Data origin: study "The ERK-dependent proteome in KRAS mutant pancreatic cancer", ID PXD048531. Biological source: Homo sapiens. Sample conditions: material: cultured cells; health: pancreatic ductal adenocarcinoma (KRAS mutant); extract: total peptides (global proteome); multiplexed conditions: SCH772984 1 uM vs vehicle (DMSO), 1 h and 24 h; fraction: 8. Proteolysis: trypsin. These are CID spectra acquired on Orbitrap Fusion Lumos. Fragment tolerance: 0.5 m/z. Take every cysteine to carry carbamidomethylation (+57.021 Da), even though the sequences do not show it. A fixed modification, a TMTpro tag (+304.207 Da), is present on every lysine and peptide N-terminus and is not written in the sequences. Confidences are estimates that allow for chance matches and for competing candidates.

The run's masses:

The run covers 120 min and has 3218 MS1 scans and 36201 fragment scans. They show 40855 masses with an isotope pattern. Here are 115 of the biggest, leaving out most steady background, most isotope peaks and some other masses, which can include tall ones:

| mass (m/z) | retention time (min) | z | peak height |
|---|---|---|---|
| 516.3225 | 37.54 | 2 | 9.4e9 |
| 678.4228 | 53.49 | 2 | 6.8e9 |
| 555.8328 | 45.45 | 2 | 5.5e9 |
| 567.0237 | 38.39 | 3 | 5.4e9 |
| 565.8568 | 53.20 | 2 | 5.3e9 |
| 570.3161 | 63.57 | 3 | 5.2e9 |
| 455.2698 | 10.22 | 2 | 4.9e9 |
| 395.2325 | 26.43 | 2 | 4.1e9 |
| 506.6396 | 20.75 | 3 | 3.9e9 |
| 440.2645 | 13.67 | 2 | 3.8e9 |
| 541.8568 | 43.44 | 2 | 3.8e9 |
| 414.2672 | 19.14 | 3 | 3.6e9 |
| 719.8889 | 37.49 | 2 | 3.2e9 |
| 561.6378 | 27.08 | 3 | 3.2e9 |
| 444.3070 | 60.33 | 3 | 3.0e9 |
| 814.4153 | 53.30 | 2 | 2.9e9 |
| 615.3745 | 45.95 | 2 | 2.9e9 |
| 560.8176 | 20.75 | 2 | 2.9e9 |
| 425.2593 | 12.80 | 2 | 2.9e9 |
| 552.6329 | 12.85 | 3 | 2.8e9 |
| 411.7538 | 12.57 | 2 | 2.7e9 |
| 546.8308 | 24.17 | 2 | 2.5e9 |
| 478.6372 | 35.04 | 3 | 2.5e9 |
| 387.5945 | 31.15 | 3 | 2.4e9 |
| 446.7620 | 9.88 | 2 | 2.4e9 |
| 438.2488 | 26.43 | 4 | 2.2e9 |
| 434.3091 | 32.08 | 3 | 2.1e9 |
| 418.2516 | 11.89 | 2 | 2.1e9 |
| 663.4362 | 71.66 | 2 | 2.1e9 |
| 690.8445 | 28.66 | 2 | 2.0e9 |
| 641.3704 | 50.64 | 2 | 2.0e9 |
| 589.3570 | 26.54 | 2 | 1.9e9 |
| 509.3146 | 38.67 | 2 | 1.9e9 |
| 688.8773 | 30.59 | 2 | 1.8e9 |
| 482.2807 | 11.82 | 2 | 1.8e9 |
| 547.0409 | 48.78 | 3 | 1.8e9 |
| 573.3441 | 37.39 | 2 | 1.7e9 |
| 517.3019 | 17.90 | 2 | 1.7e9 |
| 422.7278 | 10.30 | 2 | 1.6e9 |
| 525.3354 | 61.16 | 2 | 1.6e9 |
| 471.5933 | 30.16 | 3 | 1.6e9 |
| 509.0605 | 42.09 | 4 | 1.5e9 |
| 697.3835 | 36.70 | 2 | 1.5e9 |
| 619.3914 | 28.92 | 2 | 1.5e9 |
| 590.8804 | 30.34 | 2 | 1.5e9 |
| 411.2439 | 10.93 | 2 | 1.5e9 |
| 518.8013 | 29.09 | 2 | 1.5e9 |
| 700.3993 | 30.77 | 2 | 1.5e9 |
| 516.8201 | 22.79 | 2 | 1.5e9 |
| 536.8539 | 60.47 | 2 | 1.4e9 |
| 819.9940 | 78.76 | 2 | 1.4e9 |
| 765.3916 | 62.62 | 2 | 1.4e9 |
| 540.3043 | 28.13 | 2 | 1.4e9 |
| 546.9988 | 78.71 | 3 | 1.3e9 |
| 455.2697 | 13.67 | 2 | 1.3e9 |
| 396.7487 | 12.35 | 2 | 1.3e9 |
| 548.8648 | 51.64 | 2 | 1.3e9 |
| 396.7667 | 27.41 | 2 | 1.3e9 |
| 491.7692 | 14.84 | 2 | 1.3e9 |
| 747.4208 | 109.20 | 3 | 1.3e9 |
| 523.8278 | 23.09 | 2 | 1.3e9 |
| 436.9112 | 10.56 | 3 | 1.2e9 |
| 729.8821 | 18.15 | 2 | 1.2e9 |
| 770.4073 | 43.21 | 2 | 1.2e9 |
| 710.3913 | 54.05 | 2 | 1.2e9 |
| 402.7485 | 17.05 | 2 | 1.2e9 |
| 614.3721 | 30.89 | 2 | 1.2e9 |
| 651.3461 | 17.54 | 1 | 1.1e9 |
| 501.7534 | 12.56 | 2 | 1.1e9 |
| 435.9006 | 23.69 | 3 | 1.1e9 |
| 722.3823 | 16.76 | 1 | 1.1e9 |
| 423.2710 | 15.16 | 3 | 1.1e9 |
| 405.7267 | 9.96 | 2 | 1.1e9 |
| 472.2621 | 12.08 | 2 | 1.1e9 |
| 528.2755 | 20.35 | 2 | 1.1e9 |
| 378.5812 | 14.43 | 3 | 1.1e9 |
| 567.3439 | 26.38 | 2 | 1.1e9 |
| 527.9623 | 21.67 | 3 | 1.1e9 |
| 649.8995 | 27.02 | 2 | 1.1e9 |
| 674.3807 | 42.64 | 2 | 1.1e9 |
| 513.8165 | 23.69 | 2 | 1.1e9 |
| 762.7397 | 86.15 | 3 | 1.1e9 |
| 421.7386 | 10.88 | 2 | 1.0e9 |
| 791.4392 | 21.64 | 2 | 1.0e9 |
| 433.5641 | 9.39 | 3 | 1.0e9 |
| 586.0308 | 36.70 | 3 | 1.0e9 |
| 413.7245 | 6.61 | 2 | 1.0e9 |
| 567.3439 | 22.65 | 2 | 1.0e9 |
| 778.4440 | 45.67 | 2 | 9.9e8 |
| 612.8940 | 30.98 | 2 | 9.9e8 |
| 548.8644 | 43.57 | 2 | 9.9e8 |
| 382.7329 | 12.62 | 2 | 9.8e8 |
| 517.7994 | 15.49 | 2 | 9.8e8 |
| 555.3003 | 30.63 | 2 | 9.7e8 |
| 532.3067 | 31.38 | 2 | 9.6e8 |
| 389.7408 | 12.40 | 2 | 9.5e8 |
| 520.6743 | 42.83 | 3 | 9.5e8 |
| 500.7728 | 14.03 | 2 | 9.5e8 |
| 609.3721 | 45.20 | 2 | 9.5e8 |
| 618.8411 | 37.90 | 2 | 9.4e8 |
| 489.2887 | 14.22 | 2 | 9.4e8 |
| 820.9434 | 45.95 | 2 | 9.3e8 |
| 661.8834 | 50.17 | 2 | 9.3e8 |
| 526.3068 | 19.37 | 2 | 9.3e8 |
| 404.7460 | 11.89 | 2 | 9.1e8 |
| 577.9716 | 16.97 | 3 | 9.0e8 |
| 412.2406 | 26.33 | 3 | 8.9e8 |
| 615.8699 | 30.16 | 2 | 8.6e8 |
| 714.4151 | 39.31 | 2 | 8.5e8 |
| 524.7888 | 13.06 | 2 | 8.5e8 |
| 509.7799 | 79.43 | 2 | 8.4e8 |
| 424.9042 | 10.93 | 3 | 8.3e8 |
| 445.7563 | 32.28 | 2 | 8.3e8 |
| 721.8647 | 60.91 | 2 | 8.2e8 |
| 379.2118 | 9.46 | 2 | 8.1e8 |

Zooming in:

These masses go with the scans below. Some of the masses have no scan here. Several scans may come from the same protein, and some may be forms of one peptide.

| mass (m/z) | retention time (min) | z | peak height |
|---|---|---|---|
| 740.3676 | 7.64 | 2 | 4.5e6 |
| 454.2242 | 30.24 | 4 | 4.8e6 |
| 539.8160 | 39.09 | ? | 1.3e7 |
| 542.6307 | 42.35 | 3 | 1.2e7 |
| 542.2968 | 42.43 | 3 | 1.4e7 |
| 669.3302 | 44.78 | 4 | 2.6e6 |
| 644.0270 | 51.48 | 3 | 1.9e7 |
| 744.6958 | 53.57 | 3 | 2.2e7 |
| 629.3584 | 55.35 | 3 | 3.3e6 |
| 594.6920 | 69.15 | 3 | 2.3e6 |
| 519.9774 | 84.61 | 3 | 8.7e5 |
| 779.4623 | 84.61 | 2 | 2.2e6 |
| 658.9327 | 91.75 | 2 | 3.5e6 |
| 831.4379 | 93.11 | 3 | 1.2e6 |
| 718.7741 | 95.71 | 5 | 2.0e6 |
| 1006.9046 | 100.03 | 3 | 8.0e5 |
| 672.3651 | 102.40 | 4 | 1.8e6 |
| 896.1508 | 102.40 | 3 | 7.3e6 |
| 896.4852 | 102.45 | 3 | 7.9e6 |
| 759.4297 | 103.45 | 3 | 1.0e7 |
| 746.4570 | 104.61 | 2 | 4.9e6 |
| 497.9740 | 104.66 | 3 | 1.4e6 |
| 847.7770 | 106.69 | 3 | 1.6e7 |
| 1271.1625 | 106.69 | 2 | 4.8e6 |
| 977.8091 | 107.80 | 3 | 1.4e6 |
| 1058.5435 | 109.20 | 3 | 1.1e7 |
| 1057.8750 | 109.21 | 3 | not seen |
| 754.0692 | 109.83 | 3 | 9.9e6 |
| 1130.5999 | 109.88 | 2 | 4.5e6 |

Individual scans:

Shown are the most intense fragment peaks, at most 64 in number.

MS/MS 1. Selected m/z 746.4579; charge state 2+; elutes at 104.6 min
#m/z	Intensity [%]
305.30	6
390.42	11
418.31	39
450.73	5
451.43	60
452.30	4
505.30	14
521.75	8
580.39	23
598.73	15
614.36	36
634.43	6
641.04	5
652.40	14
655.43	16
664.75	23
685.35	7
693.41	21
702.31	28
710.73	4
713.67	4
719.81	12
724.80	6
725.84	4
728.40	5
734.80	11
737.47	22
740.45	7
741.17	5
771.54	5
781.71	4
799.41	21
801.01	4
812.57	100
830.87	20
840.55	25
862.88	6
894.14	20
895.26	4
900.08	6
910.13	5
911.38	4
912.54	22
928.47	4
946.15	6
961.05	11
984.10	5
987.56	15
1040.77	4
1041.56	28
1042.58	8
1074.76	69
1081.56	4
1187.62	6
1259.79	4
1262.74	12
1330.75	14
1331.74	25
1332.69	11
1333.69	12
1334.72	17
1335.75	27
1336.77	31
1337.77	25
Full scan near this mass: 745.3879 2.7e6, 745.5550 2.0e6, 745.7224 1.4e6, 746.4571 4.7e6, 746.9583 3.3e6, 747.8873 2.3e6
Candidate: ISFFLEK [high]
Protein: Sororin (CDCA5, Q96FF9)
Marked peaks: 390.42 (a1); 418.31 (b1); 451.43 (y1); 452.30 (y1 M+1); 505.30 (b2); 580.39 (y2); 634.43 (b3-H2O); 652.40 (b3); 693.41 (y3); 737.47 (prec-H2O++); 771.54 (a4); 799.41 (b4); 840.55 (y4); 912.54 (b5); 987.56 (y5); 1041.56 (b6); 1042.58 (b6 M+1); 1074.76 (y6)

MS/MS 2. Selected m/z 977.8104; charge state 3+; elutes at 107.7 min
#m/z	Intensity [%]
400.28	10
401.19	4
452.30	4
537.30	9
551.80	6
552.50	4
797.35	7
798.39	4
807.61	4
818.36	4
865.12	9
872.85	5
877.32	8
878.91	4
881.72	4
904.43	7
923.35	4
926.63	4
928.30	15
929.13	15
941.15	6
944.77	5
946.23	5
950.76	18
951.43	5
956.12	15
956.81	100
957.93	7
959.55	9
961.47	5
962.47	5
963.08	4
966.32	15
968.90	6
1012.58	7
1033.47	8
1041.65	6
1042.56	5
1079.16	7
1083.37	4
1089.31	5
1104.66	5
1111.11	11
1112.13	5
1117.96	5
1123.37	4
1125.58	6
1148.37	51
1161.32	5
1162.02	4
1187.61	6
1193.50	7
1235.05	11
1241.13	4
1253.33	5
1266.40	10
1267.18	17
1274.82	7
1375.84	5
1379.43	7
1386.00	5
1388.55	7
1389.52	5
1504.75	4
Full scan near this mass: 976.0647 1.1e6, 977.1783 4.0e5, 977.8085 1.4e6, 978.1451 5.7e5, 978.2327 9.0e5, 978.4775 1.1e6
Candidate: EVEELEQLTQQLM(+15.99)QDMEHPQR [medium]; alternatively EVEELEQLTQQLMQDM(+15.99)EHPQR [very low]
Localization is not certain.
Protein: Zyxin (ZYX, Q15942)
Marked peaks (best match): 400.28 (y3); 537.30 (y4); 797.35 (y6); 798.39 (y6 M+1); 904.43 (b5); 1033.47 (b6); 1187.61 (y9); 1266.40 (b18++); 1274.82 (b8); 1375.84 (b9); 1379.43 (b20++)

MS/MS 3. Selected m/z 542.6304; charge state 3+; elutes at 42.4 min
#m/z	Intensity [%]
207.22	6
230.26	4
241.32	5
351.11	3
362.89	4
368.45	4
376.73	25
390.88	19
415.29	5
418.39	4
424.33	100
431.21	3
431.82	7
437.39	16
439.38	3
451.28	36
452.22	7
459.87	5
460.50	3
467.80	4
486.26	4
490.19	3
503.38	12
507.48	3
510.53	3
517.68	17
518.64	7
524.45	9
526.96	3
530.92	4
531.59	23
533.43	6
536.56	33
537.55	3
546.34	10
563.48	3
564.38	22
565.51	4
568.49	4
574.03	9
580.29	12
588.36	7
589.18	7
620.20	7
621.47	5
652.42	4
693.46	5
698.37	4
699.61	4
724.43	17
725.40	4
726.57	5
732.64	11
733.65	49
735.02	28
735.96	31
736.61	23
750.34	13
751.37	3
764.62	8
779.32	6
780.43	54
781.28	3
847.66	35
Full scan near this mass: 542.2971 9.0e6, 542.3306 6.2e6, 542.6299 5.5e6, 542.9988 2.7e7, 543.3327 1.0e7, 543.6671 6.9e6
Candidate: WESGHCLK via the M+1 peak [fairly high]
Protein: Deoxyribonuclease TATDN1 (TATDN1, Q6P1N9)
Marked peaks: 431.21 (y4++); 451.28 (y1); 452.22 (y1 M+1); 459.87 (y5++); 503.38 (y6++); 531.59 (b6++); 536.56 (prec-H2O+++); 546.34 (y2-H2O); 564.38 (y2); 565.51 (y2 M+1); 620.20 (b2); 724.43 (y3); 725.40 (y3 M+1)

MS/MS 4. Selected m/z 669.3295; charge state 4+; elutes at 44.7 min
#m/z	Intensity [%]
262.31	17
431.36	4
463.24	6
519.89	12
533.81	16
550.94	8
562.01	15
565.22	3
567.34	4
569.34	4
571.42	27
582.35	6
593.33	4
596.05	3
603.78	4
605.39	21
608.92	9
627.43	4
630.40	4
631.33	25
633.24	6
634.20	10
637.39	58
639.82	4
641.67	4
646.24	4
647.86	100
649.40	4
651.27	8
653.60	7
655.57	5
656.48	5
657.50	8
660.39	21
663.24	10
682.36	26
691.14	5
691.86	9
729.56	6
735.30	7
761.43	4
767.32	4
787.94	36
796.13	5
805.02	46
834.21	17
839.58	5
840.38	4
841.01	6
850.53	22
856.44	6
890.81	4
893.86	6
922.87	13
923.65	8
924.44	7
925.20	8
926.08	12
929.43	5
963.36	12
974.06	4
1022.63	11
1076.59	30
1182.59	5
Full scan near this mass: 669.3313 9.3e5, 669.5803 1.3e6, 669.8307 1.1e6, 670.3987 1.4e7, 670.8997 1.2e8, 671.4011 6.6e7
Candidate: ASPAPGSGHPEGPGAHLDMNSLDR [high]
Protein: Mitochondrial import receptor subunit TOM70 (TOMM70, O94826)
Marked peaks: 463.24 (b2); 533.81 (b9++); 550.94 (y9++); 571.42 (b16+++); 631.33 (b4); 663.24 (y12++); 691.86 (y13++); 735.30 (y6); 787.94 (b15++); 805.02 (y15++); 834.21 (b23+++); 850.53 (y7); 856.44 (b16++); 929.43 (b8); 963.36 (y8); 974.06 (y19++); 1022.63 (y20++)

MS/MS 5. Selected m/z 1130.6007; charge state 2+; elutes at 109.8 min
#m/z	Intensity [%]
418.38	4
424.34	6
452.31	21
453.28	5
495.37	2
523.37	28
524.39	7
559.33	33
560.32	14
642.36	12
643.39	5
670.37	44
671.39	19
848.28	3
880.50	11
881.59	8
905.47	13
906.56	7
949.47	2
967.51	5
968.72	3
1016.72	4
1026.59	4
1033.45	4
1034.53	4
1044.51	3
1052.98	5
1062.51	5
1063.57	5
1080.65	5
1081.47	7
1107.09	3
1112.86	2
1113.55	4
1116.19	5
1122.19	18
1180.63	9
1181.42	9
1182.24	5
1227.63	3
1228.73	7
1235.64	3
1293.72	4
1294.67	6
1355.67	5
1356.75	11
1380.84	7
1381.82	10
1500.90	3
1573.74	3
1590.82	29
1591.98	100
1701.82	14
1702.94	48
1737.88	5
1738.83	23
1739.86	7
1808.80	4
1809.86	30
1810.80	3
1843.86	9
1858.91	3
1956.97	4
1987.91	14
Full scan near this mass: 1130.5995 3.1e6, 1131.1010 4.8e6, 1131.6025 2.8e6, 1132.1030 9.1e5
Candidate: FAFPLSLFQGSSDGVEVR [high]
Protein: Translation initiation factor eIF2B subunit epsilon (EIF2B5, Q13144)
Marked peaks: 424.34 (a1); 452.31 (b1); 495.37 (a2); 523.37 (b2); 524.39 (b2 M+1); 559.33 (y5); 560.32 (y5 M+1); 642.36 (a3); 670.37 (b3); 671.39 (b3 M+1); 848.28 (y8); 880.50 (b5); 881.59 (b5 M+1); 905.47 (y9); 906.56 (y9 M+1); 949.47 (b6-H2O); 967.51 (b6); 1033.45 (y10); 1062.51 (b7-H2O); 1080.65 (b7); 1180.63 (y11); 1227.63 (b8); 1293.72 (y12); 1355.67 (b9); 1573.74 (y15-NH3); 1590.82 (y15); 1701.82 (b13); 1737.88 (y16); 1808.80 (y17)

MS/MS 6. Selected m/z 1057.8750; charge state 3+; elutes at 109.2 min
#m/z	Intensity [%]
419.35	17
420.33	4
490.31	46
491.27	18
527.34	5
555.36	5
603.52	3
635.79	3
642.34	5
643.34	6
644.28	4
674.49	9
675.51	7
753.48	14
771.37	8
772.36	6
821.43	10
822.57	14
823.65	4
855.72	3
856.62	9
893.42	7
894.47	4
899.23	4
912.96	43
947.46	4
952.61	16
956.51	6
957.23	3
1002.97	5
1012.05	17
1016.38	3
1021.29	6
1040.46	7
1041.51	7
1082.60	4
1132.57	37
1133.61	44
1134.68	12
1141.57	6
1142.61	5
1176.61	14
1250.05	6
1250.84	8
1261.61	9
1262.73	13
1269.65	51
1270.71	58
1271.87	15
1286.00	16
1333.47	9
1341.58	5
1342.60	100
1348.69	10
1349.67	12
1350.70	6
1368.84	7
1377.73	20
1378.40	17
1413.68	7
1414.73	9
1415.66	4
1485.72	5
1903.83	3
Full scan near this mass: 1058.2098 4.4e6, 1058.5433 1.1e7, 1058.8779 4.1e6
Candidate: NQFQAFTQPATDGLSEPDVFAIAPFR [high]
Protein: Uncharacterized protein FLJ45252 (Q6ZSR9)
Marked peaks: 419.35 (y3 or b1); 490.31 (y4); 491.27 (y4 M+1); 603.52 (y5); 674.49 (y6); 821.43 (y7); 822.57 (b4); 823.65 (b4 M+1); 893.42 (b5); 894.47 (b5 M+1); 912.96 (b14++); 1016.38 (y19++); 1040.46 (b6); 1132.57 (y10); 1141.57 (b7); 1142.61 (b7 M+1); 1261.61 (y11); 1269.65 (b8); 1341.58 (b22++); 1348.69 (y12); 1349.67 (b9-NH3); 1350.70 (b9-NH3 M+1)

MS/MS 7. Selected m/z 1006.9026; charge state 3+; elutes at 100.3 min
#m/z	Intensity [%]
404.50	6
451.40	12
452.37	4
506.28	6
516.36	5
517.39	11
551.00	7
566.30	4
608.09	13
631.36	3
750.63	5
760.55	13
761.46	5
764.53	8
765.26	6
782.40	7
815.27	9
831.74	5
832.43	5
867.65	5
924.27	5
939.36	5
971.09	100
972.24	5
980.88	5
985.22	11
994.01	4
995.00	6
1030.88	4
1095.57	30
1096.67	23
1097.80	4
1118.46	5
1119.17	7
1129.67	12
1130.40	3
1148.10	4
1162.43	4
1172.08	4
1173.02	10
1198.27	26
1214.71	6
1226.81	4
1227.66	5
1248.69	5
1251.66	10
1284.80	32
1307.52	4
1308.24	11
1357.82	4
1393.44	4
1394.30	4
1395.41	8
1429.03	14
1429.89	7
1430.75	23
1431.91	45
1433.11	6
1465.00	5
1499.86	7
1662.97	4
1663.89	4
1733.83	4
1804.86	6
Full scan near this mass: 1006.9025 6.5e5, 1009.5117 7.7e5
Candidate: VINEPTAAALAYGLDKSEDK via the M+1 peak [medium]; alternatively VIN(+0.98)EPTAAALAYGLDKSEDK [very low]
The 1 Da shift has two readings: isotope or deamidation.
Protein: Stress-70 protein, mitochondrial (HSPA9, P38646)
Marked peaks (best match): 451.40 (y1); 452.37 (y1 M+1); 517.39 (b2); 566.30 (y2); 608.09 (y5++); 631.36 (b3); 750.63 (y8++); 760.55 (b4); 761.46 (b4 M+1); 764.53 (y4-H2O); 782.40 (y4); 867.65 (y10++); 924.27 (y11++); 995.00 (y13++); 1030.88 (y14++); 1129.67 (y16++); 1162.43 (b17++); 1214.71 (y5); 1226.81 (b18++); 1251.66 (y18++); 1284.80 (b10); 1499.86 (y8); 1662.97 (y9); 1663.89 (y9 M+1)

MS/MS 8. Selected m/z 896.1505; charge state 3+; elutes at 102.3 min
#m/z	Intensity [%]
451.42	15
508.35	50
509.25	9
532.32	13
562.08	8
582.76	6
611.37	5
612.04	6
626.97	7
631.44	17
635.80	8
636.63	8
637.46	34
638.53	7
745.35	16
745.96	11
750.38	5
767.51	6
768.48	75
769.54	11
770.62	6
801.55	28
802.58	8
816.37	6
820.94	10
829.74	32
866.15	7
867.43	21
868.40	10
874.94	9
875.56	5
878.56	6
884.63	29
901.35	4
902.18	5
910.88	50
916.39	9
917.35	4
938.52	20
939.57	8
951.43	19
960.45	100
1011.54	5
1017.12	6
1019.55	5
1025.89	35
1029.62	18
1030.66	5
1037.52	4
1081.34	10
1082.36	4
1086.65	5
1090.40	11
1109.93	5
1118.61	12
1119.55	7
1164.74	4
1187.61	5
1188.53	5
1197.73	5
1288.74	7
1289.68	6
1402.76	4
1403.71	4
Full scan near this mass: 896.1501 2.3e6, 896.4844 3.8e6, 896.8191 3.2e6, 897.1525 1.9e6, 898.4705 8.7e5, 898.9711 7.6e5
Candidate: GAVVGIDLGTTNSCVAVMEGK [high]
Protein: Stress-70 protein, mitochondrial (HSPA9, P38646)
Marked peaks: 451.42 (y1); 508.35 (y2); 509.25 (y2 M+1); 532.32 (b3); 631.44 (b4); 635.80 (b11-H2O++); 637.46 (y3); 638.53 (y3 M+1); 745.35 (b13++); 768.48 (y4); 769.54 (y4 M+1); 801.55 (b6); 802.58 (b6 M+1); 829.74 (y13++); 866.15 (b15-H2O++); 867.43 (y5); 868.40 (y5 M+1); 874.94 (b15++); 910.88 (b16++); 938.52 (y6); 939.57 (y6 M+1); 960.45 (b17++); 1011.54 (b8-H2O); 1025.89 (b18++); 1029.62 (b8); 1030.66 (b8 M+1); 1037.52 (y7); 1081.34 (b19-H2O++); 1086.65 (b9); 1090.40 (b19++); 1118.61 (b20++ or y19-H2O++); 1187.61 (b10); 1197.73 (y8); 1288.74 (b11); 1289.68 (b11 M+1); 1402.76 (b12); 1403.71 (b12 M+1)

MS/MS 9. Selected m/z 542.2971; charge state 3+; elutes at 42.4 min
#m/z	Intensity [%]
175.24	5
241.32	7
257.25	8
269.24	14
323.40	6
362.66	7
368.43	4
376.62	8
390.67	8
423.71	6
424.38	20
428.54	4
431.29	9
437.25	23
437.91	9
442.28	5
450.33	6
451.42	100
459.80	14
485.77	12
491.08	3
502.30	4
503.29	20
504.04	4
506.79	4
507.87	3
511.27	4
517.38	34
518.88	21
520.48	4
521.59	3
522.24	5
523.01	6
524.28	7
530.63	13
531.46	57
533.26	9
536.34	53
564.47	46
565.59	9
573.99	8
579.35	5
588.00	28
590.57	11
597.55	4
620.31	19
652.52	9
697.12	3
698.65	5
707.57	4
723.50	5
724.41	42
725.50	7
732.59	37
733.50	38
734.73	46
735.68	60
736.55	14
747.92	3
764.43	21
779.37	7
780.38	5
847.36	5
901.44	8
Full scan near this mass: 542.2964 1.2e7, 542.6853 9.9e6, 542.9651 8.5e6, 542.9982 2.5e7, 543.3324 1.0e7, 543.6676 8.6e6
Candidate: WESGHCLK [high]
Protein: Deoxyribonuclease TATDN1 (TATDN1, Q6P1N9)
Marked peaks: 431.29 (y4++); 451.42 (y1 or b5++); 459.80 (y5++); 503.29 (y6++); 531.46 (b6++); 536.34 (prec-H2O+++); 564.47 (y2); 565.59 (y2 M+1); 588.00 (b7++); 620.31 (b2); 724.41 (y3); 725.50 (y3 M+1); 764.43 (b4); 901.44 (b5)

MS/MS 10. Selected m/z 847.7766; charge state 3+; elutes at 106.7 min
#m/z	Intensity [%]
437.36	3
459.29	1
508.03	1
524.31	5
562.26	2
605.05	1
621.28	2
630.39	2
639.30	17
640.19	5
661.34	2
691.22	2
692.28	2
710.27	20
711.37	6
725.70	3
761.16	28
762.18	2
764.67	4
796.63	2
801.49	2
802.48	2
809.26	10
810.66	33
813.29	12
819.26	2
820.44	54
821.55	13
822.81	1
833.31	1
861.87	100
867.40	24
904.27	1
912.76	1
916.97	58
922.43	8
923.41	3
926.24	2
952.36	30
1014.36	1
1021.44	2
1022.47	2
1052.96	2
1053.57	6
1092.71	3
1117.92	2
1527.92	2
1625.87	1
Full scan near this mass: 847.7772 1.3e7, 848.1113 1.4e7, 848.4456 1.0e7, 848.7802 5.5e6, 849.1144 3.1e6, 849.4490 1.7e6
Candidate: GAEEEPPPPLQAVLVADSFDR [high]
Protein: Translation initiation factor eIF2B subunit epsilon (EIF2B5, Q13144)
Marked peaks: 437.36 (y3); 524.31 (y4); 639.30 (y5); 640.19 (y5 M+1); 691.22 (b4); 692.28 (y6-H2O); 710.27 (y6); 711.37 (y6 M+1); 725.70 (b11++); 761.16 (b12++); 764.67 (y14++); 802.48 (b5-H2O); 809.26 (y7); 810.66 (b13++); 813.29 (y15++); 820.44 (b5); 821.55 (b5 M+1); 861.87 (y16++); 867.40 (b14++); 916.97 (b15++); 922.43 (y8); 923.41 (y8 M+1); 952.36 (b16++); 1021.44 (y9); 1052.96 (b18++); 1092.71 (y10)

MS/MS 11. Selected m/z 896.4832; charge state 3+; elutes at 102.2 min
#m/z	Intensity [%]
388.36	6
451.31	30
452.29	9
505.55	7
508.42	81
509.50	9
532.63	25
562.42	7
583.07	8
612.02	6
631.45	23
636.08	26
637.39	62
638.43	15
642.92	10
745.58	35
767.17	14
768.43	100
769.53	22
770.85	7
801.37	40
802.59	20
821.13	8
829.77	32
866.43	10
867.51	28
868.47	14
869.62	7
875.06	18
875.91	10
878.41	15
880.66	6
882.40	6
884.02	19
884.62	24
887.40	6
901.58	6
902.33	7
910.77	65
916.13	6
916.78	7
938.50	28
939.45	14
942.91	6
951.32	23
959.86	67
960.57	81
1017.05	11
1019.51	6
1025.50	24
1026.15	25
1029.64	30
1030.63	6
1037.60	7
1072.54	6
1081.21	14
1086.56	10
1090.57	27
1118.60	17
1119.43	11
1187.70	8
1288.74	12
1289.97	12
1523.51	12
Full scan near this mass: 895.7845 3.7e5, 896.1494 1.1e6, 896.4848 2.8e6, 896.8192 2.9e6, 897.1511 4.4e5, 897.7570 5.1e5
Candidate: GAVVGIDLGTTNSCVAVMEGK via the M+1 peak [medium]; alternatively GAVVGIDLGTTN(+0.98)SCVAVMEGK [very low]
The 1 Da shift has two readings: isotope or deamidation.
Protein: Stress-70 protein, mitochondrial (HSPA9, P38646)
Marked peaks (best match): 451.31 (y1); 452.29 (y1 M+1); 508.42 (y2); 509.50 (y2 M+1); 631.45 (b4); 636.08 (b11-H2O++); 637.39 (y3); 638.43 (y3 M+1); 642.92 (y9++); 745.58 (b13++); 768.43 (y4); 769.53 (y4 M+1); 801.37 (y12++); 829.77 (y13++); 867.51 (y5); 868.47 (y5 M+1); 875.06 (b15++); 901.58 (b16-H2O++); 910.77 (b16++); 938.50 (y6); 939.45 (y6 M+1); 951.32 (b17-H2O++); 959.86 (b17++); 1025.50 (b18++); 1029.64 (b8); 1030.63 (b8 M+1); 1037.60 (y7); 1081.21 (b19-H2O++); 1086.56 (b9); 1118.60 (b20++ or y19-H2O++); 1187.70 (b10); 1288.74 (b11)

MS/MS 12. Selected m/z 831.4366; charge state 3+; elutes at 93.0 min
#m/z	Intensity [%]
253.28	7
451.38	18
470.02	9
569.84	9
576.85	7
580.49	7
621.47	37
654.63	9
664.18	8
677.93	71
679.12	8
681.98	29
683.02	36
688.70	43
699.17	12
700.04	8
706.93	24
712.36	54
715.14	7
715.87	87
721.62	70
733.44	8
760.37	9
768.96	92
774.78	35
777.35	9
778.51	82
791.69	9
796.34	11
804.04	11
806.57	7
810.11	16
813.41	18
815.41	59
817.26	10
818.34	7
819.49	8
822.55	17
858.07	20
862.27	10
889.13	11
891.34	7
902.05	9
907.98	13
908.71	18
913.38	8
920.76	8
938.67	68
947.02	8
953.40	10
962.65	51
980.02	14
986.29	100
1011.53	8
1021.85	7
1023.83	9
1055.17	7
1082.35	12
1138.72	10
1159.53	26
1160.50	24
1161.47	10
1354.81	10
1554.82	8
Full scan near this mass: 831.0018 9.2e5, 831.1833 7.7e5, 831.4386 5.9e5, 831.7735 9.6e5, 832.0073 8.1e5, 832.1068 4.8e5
Candidate: AIQCYTEAISLCPTEK [medium]
Protein: Mitochondrial import receptor subunit TOM70 (TOMM70, O94826), if the peptide is right
Marked peaks: 451.38 (y1); 470.02 (y5++); 569.84 (y7++); 580.49 (y2); 621.47 (b8++); 677.93 (b9++); 712.36 (b10-H2O++); 721.62 (b10++); 760.37 (b4-NH3 or y4-H2O); 768.96 (b11-H2O++); 777.35 (b4 or y11++); 778.51 (y4); 858.07 (b12++); 938.67 (y5 or y13++); 1021.85 (b15++); 1138.72 (y7); 1354.81 (b9); 1554.82 (b11)

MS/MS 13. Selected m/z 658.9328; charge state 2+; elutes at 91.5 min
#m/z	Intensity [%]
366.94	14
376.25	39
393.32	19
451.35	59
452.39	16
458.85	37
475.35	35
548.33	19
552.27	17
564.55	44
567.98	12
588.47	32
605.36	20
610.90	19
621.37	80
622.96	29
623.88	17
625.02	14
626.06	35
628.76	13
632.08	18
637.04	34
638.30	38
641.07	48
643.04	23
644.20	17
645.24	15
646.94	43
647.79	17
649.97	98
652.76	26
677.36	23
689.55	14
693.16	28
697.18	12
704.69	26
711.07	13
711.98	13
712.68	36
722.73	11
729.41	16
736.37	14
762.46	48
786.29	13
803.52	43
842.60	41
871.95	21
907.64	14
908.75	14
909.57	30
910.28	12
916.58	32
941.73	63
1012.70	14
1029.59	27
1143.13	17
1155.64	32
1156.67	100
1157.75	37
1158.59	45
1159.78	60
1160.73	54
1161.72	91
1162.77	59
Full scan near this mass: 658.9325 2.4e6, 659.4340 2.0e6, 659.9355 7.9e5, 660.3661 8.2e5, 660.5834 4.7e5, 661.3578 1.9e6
Candidate: AVITNILLR [high]
Protein: Actin filament-associated protein 1 (AFAP1, Q8N556)
Marked peaks: 376.25 (b1); 475.35 (b2); 588.47 (b3); 649.97 (prec-H2O++); 689.55 (b4); 729.41 (y6); 803.52 (b5); 842.60 (y7); 916.58 (b6); 941.73 (y8); 1012.70 (b7-NH3); 1029.59 (b7)

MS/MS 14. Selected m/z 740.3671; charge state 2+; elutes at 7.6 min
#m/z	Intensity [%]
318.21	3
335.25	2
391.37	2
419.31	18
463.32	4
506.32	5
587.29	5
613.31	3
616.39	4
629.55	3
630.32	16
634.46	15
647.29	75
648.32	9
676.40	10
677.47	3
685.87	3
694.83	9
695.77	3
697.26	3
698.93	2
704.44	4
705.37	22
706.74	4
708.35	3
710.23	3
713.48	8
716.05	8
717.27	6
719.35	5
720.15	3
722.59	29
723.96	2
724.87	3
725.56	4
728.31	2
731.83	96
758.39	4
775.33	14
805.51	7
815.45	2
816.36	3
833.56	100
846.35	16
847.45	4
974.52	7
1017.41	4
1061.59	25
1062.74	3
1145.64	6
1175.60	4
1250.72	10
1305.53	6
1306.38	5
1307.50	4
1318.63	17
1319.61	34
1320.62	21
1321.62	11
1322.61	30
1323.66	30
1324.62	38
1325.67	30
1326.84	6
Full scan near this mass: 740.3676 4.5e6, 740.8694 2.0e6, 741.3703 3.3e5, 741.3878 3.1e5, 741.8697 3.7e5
Candidate: NSQAQPSQCR [high]
Protein: Methionyl-tRNA formyltransferase, mitochondrial (MTFMT, Q96DP5)
Marked peaks: 318.21 (y2-NH3); 335.25 (y2); 391.37 (a1); 419.31 (b1); 463.32 (y3); 506.32 (b2); 616.39 (b3-H2O); 630.32 (y5-NH3); 634.46 (b3); 647.29 (y5); 648.32 (y5 M+1); 705.37 (b4); 758.39 (y6-NH3); 775.33 (y6); 805.51 (a5); 815.45 (b5-H2O); 816.36 (b5-NH3); 833.56 (b5); 846.35 (y7); 847.45 (y7 M+1); 974.52 (y8); 1017.41 (b7); 1061.59 (y9); 1062.74 (y9 M+1); 1145.64 (b8); 1305.53 (b9); 1306.38 (b9 M+1)

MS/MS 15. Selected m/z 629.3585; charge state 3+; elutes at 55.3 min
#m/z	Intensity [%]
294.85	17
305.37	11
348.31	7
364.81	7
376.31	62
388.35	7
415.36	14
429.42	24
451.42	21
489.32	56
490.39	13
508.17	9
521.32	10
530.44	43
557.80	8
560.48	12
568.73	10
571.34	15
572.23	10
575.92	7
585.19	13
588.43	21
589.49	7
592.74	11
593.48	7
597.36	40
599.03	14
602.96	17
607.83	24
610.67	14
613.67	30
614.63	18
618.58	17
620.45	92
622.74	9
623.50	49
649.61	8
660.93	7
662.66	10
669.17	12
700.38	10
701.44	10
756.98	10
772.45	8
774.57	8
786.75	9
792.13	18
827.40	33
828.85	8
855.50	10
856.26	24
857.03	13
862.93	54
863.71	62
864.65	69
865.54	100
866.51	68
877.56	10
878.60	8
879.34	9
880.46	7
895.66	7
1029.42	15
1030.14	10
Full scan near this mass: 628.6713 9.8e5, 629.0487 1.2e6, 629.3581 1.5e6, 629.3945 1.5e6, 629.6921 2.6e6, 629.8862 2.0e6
Candidate: GPLREPCALTLAQR [high]
Protein: Inositol polyphosphate 5-phosphatase OCRL (OCRL, Q01968)
Marked peaks: 294.85 (y5++); 364.81 (b4++); 429.42 (b5++); 557.80 (b7++); 588.43 (y5); 589.49 (y5 M+1); 593.48 (b8++); 623.50 (prec-H2O+++); 700.38 (b10++); 756.98 (b11++); 772.45 (y7); 1029.42 (y9)

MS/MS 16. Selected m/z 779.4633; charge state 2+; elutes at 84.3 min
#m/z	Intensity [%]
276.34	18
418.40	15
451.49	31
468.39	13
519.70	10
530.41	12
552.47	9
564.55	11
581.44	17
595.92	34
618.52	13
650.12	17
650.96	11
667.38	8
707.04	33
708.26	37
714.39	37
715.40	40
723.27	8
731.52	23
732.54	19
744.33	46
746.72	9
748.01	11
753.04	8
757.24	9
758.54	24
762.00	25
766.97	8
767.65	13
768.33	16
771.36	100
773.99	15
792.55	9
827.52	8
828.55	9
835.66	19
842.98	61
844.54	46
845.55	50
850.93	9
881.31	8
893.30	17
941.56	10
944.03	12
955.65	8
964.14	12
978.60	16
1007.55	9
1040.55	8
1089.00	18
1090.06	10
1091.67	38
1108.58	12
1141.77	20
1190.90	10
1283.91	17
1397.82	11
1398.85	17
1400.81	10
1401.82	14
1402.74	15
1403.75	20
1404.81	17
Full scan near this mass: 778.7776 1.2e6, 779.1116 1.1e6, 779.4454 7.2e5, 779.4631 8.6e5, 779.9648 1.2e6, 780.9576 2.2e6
Candidate: LTVLIPPEDTR [high]
Protein: Kin of IRRE-like protein 1 (KIRREL1, Q96J84)
Marked peaks: 276.34 (y2); 418.40 (b1); 618.52 (b3); 714.39 (y6); 731.52 (b4); 771.36 (prec-NH3++); 827.52 (y7); 844.54 (b5); 941.56 (b6)

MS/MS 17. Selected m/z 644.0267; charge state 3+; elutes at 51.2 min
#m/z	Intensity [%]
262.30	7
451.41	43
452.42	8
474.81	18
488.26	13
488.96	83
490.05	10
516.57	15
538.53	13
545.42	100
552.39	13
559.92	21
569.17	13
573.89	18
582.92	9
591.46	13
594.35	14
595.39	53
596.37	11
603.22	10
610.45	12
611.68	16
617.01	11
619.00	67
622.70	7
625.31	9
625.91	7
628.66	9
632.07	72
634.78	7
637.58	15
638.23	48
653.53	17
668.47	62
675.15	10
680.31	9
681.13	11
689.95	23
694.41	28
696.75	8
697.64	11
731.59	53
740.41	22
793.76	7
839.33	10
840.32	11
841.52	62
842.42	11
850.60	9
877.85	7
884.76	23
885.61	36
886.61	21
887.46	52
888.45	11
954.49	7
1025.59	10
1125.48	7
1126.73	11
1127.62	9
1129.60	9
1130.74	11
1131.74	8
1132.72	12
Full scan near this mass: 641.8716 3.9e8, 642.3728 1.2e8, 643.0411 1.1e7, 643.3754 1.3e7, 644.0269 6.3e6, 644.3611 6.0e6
Candidate: QYENHIFVGSK [high]
Protein: Large ribosomal subunit protein mL65 (MRPS30, Q9NP92)
Marked peaks: 451.41 (y1); 452.42 (y1 M+1); 488.96 (b5++); 538.53 (y2); 545.42 (b6++); 595.39 (y3); 603.22 (y8++); 619.00 (b7++); 638.23 (prec-H2O+++); 694.41 (y4); 696.75 (b9++); 731.59 (b10-H2O++); 740.41 (b10++ or y10-H2O++); 839.33 (b4); 841.52 (y5); 842.42 (y5 M+1); 954.49 (y6)

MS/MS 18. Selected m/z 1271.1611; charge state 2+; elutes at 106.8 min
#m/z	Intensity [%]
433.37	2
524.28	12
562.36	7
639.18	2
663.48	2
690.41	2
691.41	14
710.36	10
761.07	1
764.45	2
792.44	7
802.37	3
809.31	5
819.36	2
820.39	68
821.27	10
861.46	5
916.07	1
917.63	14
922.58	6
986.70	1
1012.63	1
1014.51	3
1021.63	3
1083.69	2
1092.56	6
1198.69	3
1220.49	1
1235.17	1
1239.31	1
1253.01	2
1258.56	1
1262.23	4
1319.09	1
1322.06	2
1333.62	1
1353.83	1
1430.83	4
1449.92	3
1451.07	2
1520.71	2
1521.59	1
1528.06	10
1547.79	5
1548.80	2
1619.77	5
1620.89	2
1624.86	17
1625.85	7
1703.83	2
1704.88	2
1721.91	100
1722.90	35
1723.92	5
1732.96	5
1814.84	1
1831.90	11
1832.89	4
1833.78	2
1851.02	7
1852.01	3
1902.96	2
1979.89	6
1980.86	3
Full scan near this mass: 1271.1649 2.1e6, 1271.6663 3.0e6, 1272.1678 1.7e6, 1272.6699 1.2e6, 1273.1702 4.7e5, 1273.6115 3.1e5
The same neutral mass as scan 10, in a different charge state and at about the same time. The peaks in common include scan 10's y4, y5, y6, y7, y8, y9, y10 and y16++.
Candidate: GAEEEPPPPLQAVLVADSFDR [high]
Protein: Translation initiation factor eIF2B subunit epsilon (EIF2B5, Q13144)
Marked peaks: 433.37 (b2); 524.28 (y4); 562.36 (b3); 639.18 (y5); 691.41 (b4); 710.36 (y6); 802.37 (b5-H2O); 809.31 (y7); 820.39 (b5); 821.27 (b5 M+1); 861.46 (y16++); 922.58 (y8); 1014.51 (b7); 1021.63 (y9); 1092.56 (y10); 1262.23 (prec-H2O++); 1430.83 (y13); 1449.92 (b11); 1451.07 (b11 M+1); 1520.71 (b12); 1521.59 (b12 M+1); 1528.06 (y14); 1619.77 (b13); 1620.89 (b13 M+1); 1624.86 (y15); 1625.85 (y15 M+1); 1703.83 (y16-H2O); 1721.91 (y16); 1722.90 (y16 M+1); 1732.96 (b14); 1831.90 (b15); 1851.02 (y17); 1852.01 (y17 M+1); 1902.96 (b16); 1979.89 (y18); 1980.86 (y18 M+1)

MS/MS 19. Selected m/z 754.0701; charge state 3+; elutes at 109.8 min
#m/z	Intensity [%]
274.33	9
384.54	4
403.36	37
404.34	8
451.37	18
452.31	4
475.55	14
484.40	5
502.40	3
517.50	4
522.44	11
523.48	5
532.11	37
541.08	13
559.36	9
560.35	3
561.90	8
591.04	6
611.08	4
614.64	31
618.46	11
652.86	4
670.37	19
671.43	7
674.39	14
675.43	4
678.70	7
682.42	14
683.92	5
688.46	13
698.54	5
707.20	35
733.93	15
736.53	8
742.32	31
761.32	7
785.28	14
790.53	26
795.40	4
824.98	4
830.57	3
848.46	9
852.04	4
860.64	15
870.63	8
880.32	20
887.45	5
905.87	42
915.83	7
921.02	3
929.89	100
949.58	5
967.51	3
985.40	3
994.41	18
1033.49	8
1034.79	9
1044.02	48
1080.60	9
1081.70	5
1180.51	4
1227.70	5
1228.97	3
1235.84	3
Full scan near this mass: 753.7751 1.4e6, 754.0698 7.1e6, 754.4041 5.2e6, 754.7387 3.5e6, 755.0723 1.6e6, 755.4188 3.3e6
The same neutral mass as scan 5, at another charge and at about the same time. Recurring here: scan 5's b3, b6, b7, b8, y5, y8, y10 and y11.
Candidate: FAFPLSLFQGSSDGVEVR [high]
Protein: Translation initiation factor eIF2B subunit epsilon (EIF2B5, Q13144)
Marked peaks: 274.33 (y2); 403.36 (y3); 404.34 (y3 M+1); 502.40 (y4); 517.50 (y10++); 541.08 (b7++); 559.36 (y5); 560.35 (y5 M+1); 591.04 (y11++); 614.64 (b8++); 670.37 (b3); 671.43 (b3 M+1); 674.39 (y6); 675.43 (y6 M+1); 678.70 (b9++); 707.20 (b10++); 761.32 (y7); 830.57 (y8-H2O); 848.46 (y8); 860.64 (y16-H2O++); 880.32 (b14++ or b5); 887.45 (y9-H2O); 929.89 (b15++); 949.58 (b6-H2O); 967.51 (b6); 994.41 (b16++); 1033.49 (y10); 1034.79 (b17-H2O++); 1044.02 (b17++); 1080.60 (b7); 1081.70 (b7 M+1); 1180.51 (y11); 1227.70 (b8)

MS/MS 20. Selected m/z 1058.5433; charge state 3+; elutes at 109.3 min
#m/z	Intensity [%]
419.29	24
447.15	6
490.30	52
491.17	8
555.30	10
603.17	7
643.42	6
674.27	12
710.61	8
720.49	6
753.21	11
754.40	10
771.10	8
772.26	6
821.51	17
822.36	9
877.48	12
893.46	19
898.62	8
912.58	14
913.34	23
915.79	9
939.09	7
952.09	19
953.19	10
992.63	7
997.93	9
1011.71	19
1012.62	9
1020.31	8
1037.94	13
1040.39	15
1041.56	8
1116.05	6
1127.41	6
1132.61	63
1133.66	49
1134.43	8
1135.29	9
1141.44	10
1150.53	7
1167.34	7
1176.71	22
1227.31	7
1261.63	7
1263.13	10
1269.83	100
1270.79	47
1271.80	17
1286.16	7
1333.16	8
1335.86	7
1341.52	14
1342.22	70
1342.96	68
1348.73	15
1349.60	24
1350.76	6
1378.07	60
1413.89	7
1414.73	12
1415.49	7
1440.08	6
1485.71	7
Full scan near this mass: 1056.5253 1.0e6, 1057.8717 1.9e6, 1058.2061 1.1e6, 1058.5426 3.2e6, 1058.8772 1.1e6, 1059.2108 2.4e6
Candidate: NQFQAFTQPATDGLSEPDVFAIAPFR via the M+2 peak [high]
Protein: Uncharacterized protein FLJ45252 (Q6ZSR9)
Marked peaks: 419.29 (y3 or b1); 490.30 (y4); 491.17 (y4 M+1); 821.51 (y7); 822.36 (y7 M+1); 893.46 (b5); 912.58 (b14++); 952.09 (y18++); 1011.71 (b16-H2O++); 1132.61 (y10); 1133.66 (y10 M+1); 1261.63 (y11); 1269.83 (b8); 1270.79 (b8 M+1); 1341.52 (b22++); 1348.73 (y12)

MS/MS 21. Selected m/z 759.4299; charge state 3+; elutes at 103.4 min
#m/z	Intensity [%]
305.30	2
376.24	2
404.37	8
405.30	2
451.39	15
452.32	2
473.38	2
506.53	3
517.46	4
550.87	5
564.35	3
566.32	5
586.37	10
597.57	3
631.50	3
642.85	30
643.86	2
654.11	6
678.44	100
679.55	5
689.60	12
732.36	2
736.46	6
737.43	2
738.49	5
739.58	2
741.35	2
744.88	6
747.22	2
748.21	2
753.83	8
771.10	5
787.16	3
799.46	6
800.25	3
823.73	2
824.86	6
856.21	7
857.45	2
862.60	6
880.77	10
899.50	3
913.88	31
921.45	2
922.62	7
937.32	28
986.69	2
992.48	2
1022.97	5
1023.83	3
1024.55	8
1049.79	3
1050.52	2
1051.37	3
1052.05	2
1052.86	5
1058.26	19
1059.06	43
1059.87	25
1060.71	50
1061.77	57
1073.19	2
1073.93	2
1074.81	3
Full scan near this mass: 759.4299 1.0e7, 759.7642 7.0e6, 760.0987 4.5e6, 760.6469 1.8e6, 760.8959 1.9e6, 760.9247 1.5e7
Candidate: VINEPTAAALAYGLDK with a sodium ion in place of a proton (+21.982 Da) (unlocalised) [low]
Protein: Stress-70 protein, mitochondrial (HSPA9, P38646), if the peptide is right
Marked peaks: 404.37 (b1); 405.30 (b1 M+1); 451.39 (y1); 452.32 (y1 M+1); 517.46 (b2); 566.32 (y2); 631.50 (b3); 689.60 (b11++); 736.46 (y4); 737.43 (y4 M+1); 753.83 (prec-H2O+++); 771.10 (b12++); 880.77 (y14++); 899.50 (y5); 913.88 (b15++); 937.32 (y15++)

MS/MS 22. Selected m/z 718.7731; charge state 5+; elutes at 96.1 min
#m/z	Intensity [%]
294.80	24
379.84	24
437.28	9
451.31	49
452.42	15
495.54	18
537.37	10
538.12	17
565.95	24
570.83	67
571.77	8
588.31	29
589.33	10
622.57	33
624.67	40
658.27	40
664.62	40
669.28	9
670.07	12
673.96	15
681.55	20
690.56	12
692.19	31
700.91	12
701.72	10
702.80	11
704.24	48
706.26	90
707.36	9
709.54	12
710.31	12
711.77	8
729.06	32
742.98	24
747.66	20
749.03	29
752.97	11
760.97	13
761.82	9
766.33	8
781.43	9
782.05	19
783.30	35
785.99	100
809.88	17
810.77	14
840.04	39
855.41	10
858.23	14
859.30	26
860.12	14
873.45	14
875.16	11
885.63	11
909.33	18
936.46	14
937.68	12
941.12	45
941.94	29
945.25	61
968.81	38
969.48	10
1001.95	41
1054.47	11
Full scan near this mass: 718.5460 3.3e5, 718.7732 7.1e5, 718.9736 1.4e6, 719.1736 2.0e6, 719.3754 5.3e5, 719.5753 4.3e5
Candidate: YIANLGHGLYPDM(+15.99)DPEHVGAFVDAVHK [high]
Protein: Uroporphyrinogen decarboxylase (UROD, P06132)
Marked peaks: 294.80 (y2++); 379.84 (y4++); 451.31 (y1); 452.42 (y1 M+1); 537.37 (b7++); 565.95 (b8++); 570.83 (y13+++); 588.31 (y2); 589.33 (y2 M+1); 622.57 (b9++); 658.27 (y15+++); 673.96 (y10++); 704.24 (b10++); 729.06 (y17+++); 766.33 (b4); 783.30 (y18+++); 809.88 (b12++); 840.04 (y20+++); 855.41 (y13++ or y5-H2O); 873.45 (y5); 936.46 (b6); 941.12 (b14++); 968.81 (b24+++)

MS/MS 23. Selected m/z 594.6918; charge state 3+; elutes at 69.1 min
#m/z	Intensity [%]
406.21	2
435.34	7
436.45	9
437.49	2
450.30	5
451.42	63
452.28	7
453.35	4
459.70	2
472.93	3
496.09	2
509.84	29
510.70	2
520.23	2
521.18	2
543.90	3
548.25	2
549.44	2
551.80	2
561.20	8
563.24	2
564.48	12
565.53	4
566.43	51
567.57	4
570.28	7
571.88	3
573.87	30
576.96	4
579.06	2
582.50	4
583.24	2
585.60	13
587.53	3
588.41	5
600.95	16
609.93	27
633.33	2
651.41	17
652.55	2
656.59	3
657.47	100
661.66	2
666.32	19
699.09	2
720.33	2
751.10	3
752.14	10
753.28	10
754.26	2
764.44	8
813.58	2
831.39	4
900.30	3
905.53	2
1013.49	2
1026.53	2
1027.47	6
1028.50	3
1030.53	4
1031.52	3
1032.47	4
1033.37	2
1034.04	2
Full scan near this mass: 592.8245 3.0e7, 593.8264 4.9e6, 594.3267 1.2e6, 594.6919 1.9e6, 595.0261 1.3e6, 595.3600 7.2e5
Candidate: NETQQIISLK [high]
Protein: RUN and FYVE domain-containing protein 2 (RUFY2, Q8WXA3)
Marked peaks: 451.42 (y1); 452.28 (y1 M+1); 509.84 (b6++); 548.25 (b2); 564.48 (y2); 565.53 (y2 M+1); 566.43 (b7++); 600.95 (b8-H2O++); 609.93 (b8++); 651.41 (y3); 652.55 (y3 M+1); 657.47 (b9-H2O++); 666.32 (b9++); 764.44 (y4); 905.53 (b5)

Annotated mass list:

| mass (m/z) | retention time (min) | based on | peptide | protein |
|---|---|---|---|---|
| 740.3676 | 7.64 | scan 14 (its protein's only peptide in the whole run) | NSQAQPSQCR | MTFMT (rests on one peptide) |
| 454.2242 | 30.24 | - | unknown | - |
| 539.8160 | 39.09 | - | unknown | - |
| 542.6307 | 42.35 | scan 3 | WESGHCLK via the M+1 peak | TATDN1 |
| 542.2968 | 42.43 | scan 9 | WESGHCLK | TATDN1 |
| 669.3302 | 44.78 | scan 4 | ASPAPGSGHPEGPGAHLDMNSLDR | TOMM70 |
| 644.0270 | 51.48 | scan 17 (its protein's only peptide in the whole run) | QYENHIFVGSK | MRPS30 (rests on one peptide) |
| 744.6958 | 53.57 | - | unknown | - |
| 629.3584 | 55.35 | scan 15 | GPLREPCALTLAQR | OCRL |
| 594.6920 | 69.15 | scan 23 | NETQQIISLK | RUFY2 |
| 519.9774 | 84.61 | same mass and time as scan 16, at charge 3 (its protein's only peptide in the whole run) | LTVLIPPEDTR | KIRREL1 (rests on one peptide) |
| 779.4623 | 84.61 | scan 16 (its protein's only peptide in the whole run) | LTVLIPPEDTR | KIRREL1 (rests on one peptide) |
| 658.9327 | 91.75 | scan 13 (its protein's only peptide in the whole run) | AVITNILLR | AFAP1 (rests on one peptide) |
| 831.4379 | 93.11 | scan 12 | AIQCYTEAISLCPTEK (uncertain) | TOMM70, if the peptide is right |
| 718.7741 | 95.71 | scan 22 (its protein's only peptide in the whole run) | YIANLGHGLYPDM(+15.99)DPEHVGAFVDAVHK | UROD (rests on one peptide) |
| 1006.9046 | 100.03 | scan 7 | VINEPTAAALAYGLDKSEDK via the M+1 peak (uncertain) | HSPA9 |
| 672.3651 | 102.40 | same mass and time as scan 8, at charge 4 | GAVVGIDLGTTNSCVAVMEGK | HSPA9 |
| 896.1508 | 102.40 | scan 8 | GAVVGIDLGTTNSCVAVMEGK | HSPA9 |
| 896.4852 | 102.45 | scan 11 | GAVVGIDLGTTNSCVAVMEGK via the M+1 peak (uncertain) | HSPA9 |
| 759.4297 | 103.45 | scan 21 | VINEPTAAALAYGLDK with a sodium ion in place of a proton (+21.982 Da) (unlocalised) (only a guess) | HSPA9, if the peptide is right |
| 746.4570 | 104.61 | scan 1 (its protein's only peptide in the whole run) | ISFFLEK | CDCA5 (rests on one peptide) |
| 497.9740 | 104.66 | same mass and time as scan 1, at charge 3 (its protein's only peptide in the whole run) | ISFFLEK | CDCA5 (rests on one peptide) |
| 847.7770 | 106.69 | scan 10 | GAEEEPPPPLQAVLVADSFDR | EIF2B5 |
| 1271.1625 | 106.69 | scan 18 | GAEEEPPPPLQAVLVADSFDR | EIF2B5 |
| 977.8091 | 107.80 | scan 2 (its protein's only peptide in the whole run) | EVEELEQLTQQLM(+15.99)QDMEHPQR (site uncertain) | ZYX (rests on one peptide) |
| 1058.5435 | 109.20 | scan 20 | NQFQAFTQPATDGLSEPDVFAIAPFR via the M+2 peak | Uncharacterized protein FLJ45252 (Q6ZSR9) |
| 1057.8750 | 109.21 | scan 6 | NQFQAFTQPATDGLSEPDVFAIAPFR | Uncharacterized protein FLJ45252 (Q6ZSR9) |
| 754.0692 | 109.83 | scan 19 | FAFPLSLFQGSSDGVEVR | EIF2B5 |
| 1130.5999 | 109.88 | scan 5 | FAFPLSLFQGSSDGVEVR | EIF2B5 |

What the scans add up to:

- Scans 5, 10, 18 and 19: 2 peptides of Translation initiation factor eIF2B subunit epsilon (EIF2B5, Q13144). These scans cover residues 34-54 and 224-241 of its 721 residues.
- Scans 7, 8 and 11: 2 peptides of Stress-70 protein, mitochondrial (HSPA9, P38646). These scans cover residues 53-73 and 219-238 of its 679 residues. Scan 21 may belong here too.